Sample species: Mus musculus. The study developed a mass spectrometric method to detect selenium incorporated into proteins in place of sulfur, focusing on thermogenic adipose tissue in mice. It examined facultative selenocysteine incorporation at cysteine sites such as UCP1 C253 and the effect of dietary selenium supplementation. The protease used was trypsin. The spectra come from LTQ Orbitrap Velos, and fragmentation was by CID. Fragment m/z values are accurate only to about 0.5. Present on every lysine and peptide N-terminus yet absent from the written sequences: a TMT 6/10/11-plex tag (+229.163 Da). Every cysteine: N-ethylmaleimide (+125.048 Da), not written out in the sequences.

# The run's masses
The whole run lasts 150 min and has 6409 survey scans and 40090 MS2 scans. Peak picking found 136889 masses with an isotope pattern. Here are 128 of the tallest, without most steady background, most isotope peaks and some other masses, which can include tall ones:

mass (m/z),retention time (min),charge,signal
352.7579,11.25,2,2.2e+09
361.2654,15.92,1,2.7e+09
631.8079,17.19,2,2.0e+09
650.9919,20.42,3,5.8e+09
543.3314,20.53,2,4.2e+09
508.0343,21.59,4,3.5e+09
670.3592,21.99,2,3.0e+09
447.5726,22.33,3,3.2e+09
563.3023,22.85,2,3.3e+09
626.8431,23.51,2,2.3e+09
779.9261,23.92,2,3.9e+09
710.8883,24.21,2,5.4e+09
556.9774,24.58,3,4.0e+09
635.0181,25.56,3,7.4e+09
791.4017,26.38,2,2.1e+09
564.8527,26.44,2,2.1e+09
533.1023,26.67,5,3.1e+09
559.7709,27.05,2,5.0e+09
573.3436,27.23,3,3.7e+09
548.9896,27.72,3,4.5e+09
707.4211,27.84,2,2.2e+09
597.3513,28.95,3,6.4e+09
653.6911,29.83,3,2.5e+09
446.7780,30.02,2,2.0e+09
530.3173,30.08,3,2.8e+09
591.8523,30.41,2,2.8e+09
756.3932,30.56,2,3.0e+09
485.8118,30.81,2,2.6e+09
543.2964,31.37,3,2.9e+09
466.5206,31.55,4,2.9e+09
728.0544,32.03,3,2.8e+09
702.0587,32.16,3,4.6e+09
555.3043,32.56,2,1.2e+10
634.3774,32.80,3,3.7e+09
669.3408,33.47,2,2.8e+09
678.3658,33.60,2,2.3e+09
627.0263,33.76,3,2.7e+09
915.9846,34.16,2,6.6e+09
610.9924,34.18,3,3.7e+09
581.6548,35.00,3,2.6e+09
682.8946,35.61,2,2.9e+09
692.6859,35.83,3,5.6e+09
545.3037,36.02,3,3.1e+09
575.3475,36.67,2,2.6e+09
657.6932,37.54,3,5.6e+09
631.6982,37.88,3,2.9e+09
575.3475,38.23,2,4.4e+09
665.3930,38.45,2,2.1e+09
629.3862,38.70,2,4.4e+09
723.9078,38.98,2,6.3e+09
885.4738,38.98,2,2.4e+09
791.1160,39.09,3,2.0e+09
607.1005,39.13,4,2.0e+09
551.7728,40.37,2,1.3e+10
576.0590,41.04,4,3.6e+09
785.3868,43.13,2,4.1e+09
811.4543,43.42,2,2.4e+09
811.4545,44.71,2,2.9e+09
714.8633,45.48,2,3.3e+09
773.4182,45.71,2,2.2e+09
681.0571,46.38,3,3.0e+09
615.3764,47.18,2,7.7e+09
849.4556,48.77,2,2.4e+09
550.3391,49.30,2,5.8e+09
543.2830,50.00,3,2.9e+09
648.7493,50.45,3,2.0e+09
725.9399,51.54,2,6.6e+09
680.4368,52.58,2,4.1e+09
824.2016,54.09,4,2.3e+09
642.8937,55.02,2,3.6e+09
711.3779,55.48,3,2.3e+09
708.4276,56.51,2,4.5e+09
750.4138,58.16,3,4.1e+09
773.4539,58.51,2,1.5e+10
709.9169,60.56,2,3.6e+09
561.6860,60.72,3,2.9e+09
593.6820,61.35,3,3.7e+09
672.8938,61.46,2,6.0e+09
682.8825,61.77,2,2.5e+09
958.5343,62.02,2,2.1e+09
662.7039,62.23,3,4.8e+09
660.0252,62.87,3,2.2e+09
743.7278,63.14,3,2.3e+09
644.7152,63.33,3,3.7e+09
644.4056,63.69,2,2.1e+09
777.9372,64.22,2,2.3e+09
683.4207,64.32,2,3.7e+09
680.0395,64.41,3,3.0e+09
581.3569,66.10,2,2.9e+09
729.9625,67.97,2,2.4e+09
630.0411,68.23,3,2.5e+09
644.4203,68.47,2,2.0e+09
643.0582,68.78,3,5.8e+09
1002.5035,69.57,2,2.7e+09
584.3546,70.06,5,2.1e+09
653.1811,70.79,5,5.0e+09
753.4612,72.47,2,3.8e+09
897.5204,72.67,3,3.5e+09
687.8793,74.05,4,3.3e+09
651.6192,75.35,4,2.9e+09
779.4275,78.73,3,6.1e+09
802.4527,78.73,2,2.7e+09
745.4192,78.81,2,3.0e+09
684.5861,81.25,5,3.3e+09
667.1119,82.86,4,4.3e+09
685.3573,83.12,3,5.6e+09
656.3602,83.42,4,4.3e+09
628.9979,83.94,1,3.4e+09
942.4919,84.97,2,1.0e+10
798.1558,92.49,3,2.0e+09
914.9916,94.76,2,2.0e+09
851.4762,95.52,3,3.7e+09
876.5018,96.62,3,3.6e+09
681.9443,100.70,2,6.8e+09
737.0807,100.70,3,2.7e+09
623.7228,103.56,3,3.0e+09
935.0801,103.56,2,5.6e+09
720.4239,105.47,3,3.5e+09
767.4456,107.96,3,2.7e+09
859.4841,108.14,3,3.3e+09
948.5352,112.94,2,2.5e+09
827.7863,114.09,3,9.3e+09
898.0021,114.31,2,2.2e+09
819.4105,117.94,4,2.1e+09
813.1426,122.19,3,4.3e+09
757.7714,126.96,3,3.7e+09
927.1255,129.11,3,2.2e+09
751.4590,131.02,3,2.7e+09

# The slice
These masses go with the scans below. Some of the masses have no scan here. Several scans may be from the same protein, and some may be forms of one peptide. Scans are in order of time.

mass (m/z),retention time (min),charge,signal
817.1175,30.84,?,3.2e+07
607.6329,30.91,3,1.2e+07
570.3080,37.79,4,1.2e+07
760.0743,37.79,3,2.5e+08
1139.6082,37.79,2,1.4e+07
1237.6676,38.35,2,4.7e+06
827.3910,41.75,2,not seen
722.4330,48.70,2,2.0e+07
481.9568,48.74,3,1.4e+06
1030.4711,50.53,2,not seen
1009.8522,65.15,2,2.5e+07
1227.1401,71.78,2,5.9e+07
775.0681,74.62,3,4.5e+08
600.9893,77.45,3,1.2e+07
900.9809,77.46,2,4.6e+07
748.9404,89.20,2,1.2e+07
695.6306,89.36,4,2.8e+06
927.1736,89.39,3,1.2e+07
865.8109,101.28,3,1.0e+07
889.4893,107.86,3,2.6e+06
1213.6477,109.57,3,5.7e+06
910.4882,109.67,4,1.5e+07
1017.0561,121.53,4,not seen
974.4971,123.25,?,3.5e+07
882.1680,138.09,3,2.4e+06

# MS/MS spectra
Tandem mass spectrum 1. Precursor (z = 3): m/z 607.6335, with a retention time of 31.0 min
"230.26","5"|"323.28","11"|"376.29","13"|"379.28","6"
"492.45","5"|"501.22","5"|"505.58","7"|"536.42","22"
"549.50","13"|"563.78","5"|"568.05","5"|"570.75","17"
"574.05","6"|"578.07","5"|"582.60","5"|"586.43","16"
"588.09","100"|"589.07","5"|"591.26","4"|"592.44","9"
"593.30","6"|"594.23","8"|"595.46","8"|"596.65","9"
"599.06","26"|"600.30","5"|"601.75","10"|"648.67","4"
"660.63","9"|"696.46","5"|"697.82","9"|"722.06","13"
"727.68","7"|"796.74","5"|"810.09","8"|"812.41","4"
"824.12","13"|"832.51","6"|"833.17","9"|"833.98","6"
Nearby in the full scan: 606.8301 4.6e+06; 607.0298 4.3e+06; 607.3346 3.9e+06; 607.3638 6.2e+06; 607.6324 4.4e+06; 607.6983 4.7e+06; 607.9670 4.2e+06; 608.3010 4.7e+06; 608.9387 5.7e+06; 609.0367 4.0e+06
Peptide: none found

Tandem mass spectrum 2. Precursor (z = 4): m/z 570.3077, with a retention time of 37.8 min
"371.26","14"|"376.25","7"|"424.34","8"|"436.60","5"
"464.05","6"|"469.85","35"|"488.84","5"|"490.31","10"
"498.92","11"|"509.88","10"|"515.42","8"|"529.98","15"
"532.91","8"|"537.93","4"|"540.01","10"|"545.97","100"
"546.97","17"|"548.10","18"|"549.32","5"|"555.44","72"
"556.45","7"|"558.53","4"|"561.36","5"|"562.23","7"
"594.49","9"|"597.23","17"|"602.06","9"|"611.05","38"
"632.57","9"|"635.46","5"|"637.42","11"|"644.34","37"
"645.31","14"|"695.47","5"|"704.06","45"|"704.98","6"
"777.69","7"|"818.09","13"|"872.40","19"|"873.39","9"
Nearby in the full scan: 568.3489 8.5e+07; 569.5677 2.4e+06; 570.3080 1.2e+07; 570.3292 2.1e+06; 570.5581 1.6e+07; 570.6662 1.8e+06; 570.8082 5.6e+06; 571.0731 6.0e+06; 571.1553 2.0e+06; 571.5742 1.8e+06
Peptide: DGIEPMWEDEKNK, 0.99
Marked peaks: 376.25 -> y1, 424.34 -> y3^2, 469.85 -> y7^3, 488.84 -> y4^2, 490.31 -> y2, 515.42 -> b3, 529.98 -> b7^2, 545.97 -> y9^3, 594.49 -> b8^2, 602.06 -> y6-H2O^2, 611.05 -> y6^2, 644.34 -> b4, 645.31 -> b4+i, 704.06 -> y7^2, 818.09 -> y9^2, 872.40 -> b6, 873.39 -> b6+i

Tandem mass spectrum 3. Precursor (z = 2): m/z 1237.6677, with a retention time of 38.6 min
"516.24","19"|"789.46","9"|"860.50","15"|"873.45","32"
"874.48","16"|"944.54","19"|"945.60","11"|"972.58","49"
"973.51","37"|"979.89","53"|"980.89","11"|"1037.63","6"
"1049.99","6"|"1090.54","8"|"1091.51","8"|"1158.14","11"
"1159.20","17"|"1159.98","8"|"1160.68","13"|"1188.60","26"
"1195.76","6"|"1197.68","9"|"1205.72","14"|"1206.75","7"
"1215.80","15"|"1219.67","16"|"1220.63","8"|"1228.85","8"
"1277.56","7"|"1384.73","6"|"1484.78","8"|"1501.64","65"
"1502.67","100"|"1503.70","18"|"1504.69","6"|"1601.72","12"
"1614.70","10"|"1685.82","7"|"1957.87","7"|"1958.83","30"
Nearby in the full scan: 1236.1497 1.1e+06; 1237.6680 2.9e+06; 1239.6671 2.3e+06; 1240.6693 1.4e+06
Peptide: GNDKVPGAWTEACGQK picked at isotope +1, 0.99
Marked peaks: 516.24 -> b3, 789.46 -> y4, 860.50 -> y5, 873.45 -> b4, 874.48 -> b4+i, 944.54 -> a5, 972.58 -> b5, 973.51 -> b5+i, 979.89 -> y13^2, 1049.99 -> b15^2, 1090.54 -> y7, 1197.68 -> b8, 1228.85 -> prec-NH3^2, 1484.78 -> b10, 1501.64 -> y11

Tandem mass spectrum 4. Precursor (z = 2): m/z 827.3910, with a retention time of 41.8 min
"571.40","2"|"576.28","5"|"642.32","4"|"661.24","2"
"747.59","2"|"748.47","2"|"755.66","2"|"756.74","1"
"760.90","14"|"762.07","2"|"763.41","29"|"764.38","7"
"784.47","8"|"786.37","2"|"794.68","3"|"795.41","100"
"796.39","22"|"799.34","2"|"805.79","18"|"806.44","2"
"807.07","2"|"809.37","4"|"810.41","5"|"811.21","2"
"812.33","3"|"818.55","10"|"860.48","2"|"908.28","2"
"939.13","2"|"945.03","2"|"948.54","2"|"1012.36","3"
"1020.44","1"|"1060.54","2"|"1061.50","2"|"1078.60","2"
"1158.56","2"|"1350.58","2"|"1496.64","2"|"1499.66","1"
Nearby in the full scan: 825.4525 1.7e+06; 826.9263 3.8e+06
Peptide: CLAPMM[+15.9949]SEVM[+15.9949]R, 0.60 or CLAPM[+15.9949]M[+15.9949]SEVMR, 0.20 or CLAPM[+15.9949]MSEVM[+15.9949]R, 0.10
Positional isomers that this scan does not fully resolve.
Marked peaks for the leading candidate: 642.32 -> b3, 784.47 -> y6, 818.55 -> prec-H2O^2, 1012.36 -> y8

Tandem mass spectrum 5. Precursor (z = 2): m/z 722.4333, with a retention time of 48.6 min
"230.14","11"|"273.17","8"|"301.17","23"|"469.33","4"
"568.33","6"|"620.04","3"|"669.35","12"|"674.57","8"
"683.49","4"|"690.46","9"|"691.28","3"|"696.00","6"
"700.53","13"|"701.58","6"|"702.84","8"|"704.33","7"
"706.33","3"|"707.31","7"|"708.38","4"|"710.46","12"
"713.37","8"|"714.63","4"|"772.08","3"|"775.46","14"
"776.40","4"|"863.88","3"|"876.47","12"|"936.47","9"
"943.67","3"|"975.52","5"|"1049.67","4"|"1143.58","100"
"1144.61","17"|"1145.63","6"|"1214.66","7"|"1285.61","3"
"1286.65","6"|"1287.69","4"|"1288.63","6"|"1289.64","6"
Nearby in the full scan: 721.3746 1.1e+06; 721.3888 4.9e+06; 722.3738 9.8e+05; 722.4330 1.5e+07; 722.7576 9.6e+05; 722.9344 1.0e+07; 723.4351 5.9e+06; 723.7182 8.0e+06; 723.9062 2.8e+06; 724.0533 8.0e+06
Peptide: APAVTPAVLGYR, 0.99
Marked peaks: 273.17 -> a1, 301.17 -> b1, 469.33 -> b3, 568.33 -> b4, 669.35 -> b5, 713.37 -> prec-H2O^2, 775.46 -> y7, 776.40 -> y7+i, 876.47 -> y8, 936.47 -> b8, 975.52 -> y9, 1049.67 -> b9, 1143.58 -> y11, 1144.61 -> y11+i

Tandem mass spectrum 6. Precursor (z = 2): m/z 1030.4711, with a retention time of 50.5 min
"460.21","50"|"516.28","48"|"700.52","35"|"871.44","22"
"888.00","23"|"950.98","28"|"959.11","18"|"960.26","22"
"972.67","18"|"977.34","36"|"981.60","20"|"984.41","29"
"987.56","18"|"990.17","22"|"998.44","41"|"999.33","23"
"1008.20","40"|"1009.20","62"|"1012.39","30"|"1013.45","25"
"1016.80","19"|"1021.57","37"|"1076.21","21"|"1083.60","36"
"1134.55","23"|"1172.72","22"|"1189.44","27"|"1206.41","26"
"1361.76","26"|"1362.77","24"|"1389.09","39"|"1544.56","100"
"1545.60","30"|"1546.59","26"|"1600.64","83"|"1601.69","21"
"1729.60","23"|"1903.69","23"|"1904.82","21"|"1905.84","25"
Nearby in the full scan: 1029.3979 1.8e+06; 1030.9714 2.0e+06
Peptide: TGQPEELVSCSDCGR, 0.90
Marked peaks: 460.21 -> y3, 516.28 -> b3, 871.44 -> b6, 960.26 -> y7-NH3, 977.34 -> y7, 984.41 -> b7, 1021.57 -> prec-H2O^2, 1076.21 -> y8, 1083.60 -> b8, 1189.44 -> y9, 1544.56 -> y12, 1545.60 -> y12+i, 1600.64 -> b12, 1601.69 -> b12+i, 1729.60 -> y14

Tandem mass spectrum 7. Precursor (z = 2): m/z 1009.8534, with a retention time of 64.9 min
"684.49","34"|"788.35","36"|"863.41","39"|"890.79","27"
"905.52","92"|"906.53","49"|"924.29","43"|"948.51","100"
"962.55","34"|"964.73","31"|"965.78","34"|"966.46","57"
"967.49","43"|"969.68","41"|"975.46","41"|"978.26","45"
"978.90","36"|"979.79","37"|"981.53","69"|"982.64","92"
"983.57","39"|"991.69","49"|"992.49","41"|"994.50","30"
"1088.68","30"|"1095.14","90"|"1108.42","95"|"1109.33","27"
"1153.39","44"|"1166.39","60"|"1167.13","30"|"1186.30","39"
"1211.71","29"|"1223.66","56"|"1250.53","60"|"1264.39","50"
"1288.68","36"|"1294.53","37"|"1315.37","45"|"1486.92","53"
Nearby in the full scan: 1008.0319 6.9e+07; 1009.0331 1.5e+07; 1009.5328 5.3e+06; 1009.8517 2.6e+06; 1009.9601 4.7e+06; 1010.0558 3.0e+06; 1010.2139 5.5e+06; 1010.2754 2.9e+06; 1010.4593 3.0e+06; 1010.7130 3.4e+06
Peptide: unknown

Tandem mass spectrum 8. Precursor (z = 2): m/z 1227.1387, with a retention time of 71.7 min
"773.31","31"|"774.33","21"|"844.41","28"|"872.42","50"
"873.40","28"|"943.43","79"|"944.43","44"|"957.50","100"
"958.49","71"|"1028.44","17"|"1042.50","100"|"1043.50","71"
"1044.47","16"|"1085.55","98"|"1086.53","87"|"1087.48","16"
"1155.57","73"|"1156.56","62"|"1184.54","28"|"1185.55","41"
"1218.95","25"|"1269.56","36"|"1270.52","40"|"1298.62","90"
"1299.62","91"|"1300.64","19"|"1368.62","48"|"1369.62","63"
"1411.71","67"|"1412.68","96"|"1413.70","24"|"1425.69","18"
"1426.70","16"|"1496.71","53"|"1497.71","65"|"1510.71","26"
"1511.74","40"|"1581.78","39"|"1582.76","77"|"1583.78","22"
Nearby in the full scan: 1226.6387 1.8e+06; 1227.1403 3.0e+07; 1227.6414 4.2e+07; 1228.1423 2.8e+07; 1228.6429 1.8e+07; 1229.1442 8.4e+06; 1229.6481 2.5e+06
Peptide: SNCNVAVINVGAPAAGMNAAVR, 0.90
Marked peaks: 773.31 -> b4, 844.41 -> a5, 872.42 -> b5, 873.40 -> b5+i, 943.43 -> b6, 944.43 -> b6+i, 957.50 -> y10, 958.49 -> y10+i, 1028.44 -> y11, 1042.50 -> b7, 1043.50 -> b7+i, 1085.55 -> y12, 1155.57 -> b8, 1156.56 -> b8+i, 1184.54 -> y13, 1269.56 -> b9, 1298.62 -> y14, 1299.62 -> y14+i, 1368.62 -> b10, 1411.71 -> y15, 1425.69 -> b11, 1426.70 -> b11+i, 1496.71 -> b12, 1510.71 -> y16, 1581.78 -> y17

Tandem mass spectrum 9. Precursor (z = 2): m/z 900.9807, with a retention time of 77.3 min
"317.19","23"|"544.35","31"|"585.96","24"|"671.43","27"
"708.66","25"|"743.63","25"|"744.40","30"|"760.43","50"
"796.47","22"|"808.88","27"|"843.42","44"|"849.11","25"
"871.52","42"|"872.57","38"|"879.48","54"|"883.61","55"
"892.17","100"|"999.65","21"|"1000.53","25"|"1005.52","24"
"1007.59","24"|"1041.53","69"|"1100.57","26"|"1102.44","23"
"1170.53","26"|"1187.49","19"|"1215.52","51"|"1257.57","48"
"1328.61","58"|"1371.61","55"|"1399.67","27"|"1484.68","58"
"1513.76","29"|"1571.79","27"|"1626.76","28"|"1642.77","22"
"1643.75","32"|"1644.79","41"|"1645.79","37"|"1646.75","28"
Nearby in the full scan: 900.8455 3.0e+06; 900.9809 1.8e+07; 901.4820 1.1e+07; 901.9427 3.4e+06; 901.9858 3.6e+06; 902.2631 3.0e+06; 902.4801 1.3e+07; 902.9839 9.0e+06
Peptide: SLNSEMD[-18.0106]NILANLR, 0.85 or none of these, 0.15
Marked peaks: 317.19 -> b1, 544.35 -> b3, 585.96 -> y10^2, 760.43 -> b5, 796.47 -> y7-NH3, 892.17 -> prec-H2O^2, 1041.53 -> y9, 1102.44 -> b8, 1170.53 -> y10, 1187.49 -> a9, 1215.52 -> b9, 1257.57 -> y11, 1328.61 -> b10, 1371.61 -> y12, 1399.67 -> b11, 1484.68 -> y13, 1513.76 -> b12, 1626.76 -> b13

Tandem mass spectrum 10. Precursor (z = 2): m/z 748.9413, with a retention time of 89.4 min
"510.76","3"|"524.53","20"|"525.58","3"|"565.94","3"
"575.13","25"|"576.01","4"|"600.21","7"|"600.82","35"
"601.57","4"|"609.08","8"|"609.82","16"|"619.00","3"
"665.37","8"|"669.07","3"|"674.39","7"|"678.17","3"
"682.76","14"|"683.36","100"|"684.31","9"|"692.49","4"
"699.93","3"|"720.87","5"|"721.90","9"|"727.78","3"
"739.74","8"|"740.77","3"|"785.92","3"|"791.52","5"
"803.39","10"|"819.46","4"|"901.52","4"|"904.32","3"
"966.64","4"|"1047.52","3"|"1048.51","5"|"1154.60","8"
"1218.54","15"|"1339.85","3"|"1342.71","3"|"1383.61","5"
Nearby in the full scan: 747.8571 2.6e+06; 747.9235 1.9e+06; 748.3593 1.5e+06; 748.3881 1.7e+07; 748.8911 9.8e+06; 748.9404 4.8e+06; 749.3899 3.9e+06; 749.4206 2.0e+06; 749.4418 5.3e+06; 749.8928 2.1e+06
Peptide: LSYILFVQER, 0.90
Marked peaks: 575.13 -> b3-H2O, 576.01 -> b3-H2O+i, 819.46 -> b5, 966.64 -> b6, 1047.52 -> b7-H2O, 1154.60 -> y9

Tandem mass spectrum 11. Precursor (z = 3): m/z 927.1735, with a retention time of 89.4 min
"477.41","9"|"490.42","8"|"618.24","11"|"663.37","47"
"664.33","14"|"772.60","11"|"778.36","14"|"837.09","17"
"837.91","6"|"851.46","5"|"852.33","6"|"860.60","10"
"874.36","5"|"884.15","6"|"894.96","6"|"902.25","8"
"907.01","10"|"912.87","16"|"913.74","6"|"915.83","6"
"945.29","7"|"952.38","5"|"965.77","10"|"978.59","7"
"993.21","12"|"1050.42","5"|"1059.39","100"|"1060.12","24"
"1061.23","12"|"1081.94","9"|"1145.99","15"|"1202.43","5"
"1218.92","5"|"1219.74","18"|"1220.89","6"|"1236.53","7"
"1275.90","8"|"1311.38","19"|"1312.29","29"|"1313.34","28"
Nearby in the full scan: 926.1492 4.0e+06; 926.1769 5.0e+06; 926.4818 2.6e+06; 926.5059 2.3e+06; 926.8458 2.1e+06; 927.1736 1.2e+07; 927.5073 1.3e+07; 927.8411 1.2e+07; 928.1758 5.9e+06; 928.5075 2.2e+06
Peptide: LFQLTVERTPEEESIDWTK, 0.99
Marked peaks: 477.41 -> y2, 490.42 -> b2, 618.24 -> b3, 663.37 -> y3, 664.33 -> y3+i, 772.60 -> b11^2, 778.36 -> y4, 837.09 -> b12^2, 851.46 -> y12-H2O^2, 860.60 -> y12^2, 874.36 -> y5-NH3, 915.83 -> y13-H2O^2, 945.29 -> b14^2, 978.59 -> y6, 1059.39 -> b16^2, 1081.94 -> y16^2, 1145.99 -> y17^2, 1202.43 -> b18^2, 1236.53 -> y8

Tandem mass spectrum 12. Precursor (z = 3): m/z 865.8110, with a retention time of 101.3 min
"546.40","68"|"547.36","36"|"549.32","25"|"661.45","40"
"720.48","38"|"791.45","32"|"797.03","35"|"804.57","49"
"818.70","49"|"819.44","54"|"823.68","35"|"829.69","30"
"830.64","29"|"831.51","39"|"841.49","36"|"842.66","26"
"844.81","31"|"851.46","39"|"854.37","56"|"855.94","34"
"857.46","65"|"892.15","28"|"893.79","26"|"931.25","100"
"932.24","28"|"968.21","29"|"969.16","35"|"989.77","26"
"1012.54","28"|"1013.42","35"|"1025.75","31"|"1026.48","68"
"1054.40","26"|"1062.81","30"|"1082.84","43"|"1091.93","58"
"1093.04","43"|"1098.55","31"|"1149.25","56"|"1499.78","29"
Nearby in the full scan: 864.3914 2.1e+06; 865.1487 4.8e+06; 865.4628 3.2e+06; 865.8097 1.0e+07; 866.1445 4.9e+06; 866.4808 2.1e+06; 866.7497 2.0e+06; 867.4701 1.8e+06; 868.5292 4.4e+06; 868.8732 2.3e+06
Peptide: ATLADEVGVDVAQHVAEDLGK, 0.35 or none of these, 0.65
Marked peaks: 546.40 -> y3, 549.32 -> y8^2, 661.45 -> y4, 818.70 -> b14^2, 968.21 -> b17^2, 1025.75 -> b18^2

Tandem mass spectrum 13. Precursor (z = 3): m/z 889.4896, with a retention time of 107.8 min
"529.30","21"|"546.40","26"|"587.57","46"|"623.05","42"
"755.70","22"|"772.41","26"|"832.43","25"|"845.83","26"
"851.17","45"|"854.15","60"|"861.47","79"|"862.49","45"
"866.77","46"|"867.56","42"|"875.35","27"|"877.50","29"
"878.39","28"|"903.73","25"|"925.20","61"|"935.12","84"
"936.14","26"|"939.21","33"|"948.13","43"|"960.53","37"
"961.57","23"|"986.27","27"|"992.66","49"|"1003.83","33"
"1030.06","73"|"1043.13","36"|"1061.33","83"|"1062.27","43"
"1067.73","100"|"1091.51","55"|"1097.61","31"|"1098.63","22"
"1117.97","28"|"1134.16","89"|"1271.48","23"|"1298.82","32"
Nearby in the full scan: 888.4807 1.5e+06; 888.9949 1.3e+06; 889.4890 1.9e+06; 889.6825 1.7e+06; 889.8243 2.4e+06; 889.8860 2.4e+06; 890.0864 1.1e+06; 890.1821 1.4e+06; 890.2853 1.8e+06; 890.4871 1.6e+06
Peptide: AATLADEVGVDVAQHVAEDLGK, 0.90
Marked peaks: 529.30 -> y3-NH3 or b9^2, 546.40 -> y3, 755.70 -> y12^2, 772.41 -> b6, 854.15 -> b15^2, 861.47 -> y6, 862.49 -> y6+i, 903.73 -> b16^2, 939.21 -> b17^2, 948.13 -> y16^2, 960.53 -> y7, 961.57 -> y7+i, 1003.83 -> b18^2, 1061.33 -> b19^2, 1097.61 -> y8, 1098.63 -> y8+i, 1117.97 -> b20^2, 1271.48 -> b11

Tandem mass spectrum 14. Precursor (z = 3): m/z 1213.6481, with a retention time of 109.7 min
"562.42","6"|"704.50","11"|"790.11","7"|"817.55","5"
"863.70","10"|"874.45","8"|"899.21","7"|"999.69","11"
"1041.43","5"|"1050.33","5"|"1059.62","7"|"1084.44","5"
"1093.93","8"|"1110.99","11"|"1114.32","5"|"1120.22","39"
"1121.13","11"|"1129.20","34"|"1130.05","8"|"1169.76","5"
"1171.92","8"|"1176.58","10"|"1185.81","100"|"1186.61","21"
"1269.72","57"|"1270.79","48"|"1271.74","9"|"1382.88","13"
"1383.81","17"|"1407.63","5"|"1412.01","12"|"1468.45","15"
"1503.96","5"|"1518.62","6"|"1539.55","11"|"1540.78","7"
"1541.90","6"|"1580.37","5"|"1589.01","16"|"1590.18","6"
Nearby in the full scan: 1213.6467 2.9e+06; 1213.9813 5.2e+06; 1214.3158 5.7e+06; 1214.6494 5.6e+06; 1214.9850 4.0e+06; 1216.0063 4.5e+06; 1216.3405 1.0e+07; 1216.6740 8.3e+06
Peptide: EVESVTPEHCIFASNTSALPINQIAAVSK, 0.99
Marked peaks: 562.42 -> y3, 704.50 -> y5, 790.11 -> b11^2, 817.55 -> y6, 863.70 -> b12^2, 874.45 -> b6, 899.21 -> b13^2, 999.69 -> b15^2, 1059.62 -> y8, 1084.44 -> b17-H2O^2, 1120.22 -> b18-H2O^2, 1129.20 -> b18^2, 1176.58 -> b19-H2O^2, 1185.81 -> b19^2, 1269.72 -> y10, 1270.79 -> y10+i, 1382.88 -> y11, 1412.01 -> b23^2, 1468.45 -> b24^2, 1503.96 -> b25^2, 1539.55 -> b26^2, 1589.01 -> b27^2

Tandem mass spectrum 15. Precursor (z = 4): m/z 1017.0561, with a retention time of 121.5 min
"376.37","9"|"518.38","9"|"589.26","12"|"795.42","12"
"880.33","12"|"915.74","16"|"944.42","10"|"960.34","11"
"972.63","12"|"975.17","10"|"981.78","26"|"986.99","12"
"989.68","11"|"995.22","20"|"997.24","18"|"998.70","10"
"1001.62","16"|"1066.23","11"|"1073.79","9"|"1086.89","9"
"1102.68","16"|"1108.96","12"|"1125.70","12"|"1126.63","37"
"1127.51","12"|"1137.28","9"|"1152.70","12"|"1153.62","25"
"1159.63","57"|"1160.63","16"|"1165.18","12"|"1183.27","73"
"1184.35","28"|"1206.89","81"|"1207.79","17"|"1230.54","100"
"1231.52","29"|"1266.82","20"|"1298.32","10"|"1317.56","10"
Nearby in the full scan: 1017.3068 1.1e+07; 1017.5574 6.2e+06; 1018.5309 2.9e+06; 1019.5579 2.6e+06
Peptide: TYSTINPTDGSVICQVSLAQVSDVDKAVAAAK picked at isotope +1, 0.85 or none of these, 0.15
Marked peaks: 376.37 -> y1, 518.38 -> y3, 589.26 -> y4, 795.42 -> b5, 972.63 -> y15^2, 1266.82 -> b21^2

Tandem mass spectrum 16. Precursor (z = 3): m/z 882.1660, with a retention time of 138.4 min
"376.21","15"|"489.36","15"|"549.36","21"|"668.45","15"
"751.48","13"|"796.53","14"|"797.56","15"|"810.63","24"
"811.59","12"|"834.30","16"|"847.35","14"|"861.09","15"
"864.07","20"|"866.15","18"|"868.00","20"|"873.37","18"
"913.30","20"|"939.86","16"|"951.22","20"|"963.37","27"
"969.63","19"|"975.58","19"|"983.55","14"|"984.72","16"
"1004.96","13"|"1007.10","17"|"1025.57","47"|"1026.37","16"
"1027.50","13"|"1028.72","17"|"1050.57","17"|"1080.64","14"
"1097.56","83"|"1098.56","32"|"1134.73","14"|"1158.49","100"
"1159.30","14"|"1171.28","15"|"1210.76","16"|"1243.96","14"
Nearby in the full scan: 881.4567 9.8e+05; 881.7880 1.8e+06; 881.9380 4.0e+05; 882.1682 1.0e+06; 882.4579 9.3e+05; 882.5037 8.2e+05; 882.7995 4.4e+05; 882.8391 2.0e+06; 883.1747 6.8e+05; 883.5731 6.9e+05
Peptide: VYTGFLDYFVLPPKIEER, 0.99
Marked peaks: 549.36 -> y7^2, 668.45 -> b9^2, 797.56 -> b5, 810.63 -> y11^2, 868.00 -> y12^2, 983.55 -> y6-NH3, 1025.57 -> b7, 1026.37 -> b7+i, 1050.57 -> b14^2, 1080.64 -> y7-NH3, 1097.56 -> y7, 1098.56 -> y7+i, 1158.49 -> y17^2, 1171.28 -> b16^2, 1210.76 -> y8

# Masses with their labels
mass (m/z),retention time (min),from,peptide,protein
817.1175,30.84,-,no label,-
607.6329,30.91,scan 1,no label,-
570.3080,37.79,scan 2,DGIEPMWEDEKNK,Eif4e
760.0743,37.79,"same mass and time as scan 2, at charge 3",DGIEPMWEDEKNK,Eif4e
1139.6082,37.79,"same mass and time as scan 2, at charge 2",DGIEPMWEDEKNK,Eif4e
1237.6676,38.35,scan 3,GNDKVPGAWTEACGQK picked at isotope +1,Aldh1l1
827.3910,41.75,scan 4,CLAPMM[+15.9949]SEVM[+15.9949]R (site uncertain),Hadha
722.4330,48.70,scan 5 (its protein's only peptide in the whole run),APAVTPAVLGYR,Gprasp3 (rests on one peptide)
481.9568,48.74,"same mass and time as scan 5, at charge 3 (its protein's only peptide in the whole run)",APAVTPAVLGYR,Gprasp3 (rests on one peptide)
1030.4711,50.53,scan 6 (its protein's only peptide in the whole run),TGQPEELVSCSDCGR,Dpf2 (rests on one peptide)
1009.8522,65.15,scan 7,no label,-
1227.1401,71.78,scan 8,SNCNVAVINVGAPAAGMNAAVR,Pfkp
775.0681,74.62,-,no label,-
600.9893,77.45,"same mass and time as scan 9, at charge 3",SLNSEMD[-18.0106]NILANLR,Hadha
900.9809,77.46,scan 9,SLNSEMD[-18.0106]NILANLR,Hadha
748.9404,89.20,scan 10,LSYILFVQER,Gpam
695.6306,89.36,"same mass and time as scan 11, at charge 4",LFQLTVERTPEEESIDWTK,Lman2
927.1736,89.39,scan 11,LFQLTVERTPEEESIDWTK,Lman2
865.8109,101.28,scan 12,ATLADEVGVDVAQHVAEDLGK (only a guess),"Hadha, if the peptide is right"
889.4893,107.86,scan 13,AATLADEVGVDVAQHVAEDLGK,Hadha
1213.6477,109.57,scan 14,EVESVTPEHCIFASNTSALPINQIAAVSK,Hadha
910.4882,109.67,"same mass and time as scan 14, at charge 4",EVESVTPEHCIFASNTSALPINQIAAVSK,Hadha
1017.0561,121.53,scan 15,TYSTINPTDGSVICQVSLAQVSDVDKAVAAAK picked at isotope +1,Aldh1l1
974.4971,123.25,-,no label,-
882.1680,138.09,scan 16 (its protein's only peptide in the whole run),VYTGFLDYFVLPPKIEER,Tmem131 (rests on one peptide)

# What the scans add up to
- Scans 3 and 15: 2 peptides of Cytosolic 10-formyltetrahydrofolate dehydrogenase (Aldh1l1, Q8R0Y6). These scans cover residues 226-241 and 438-469 of its 902 residues.
- Scans 4, 9, 13 and 14: 4 peptides of Trifunctional enzyme subunit alpha, mitochondrial (Hadha, Q8BMS1). These scans cover residues 461-489, 550-560, 584-605 and 647-660 of its 763 residues. Scan 12 may belong here too.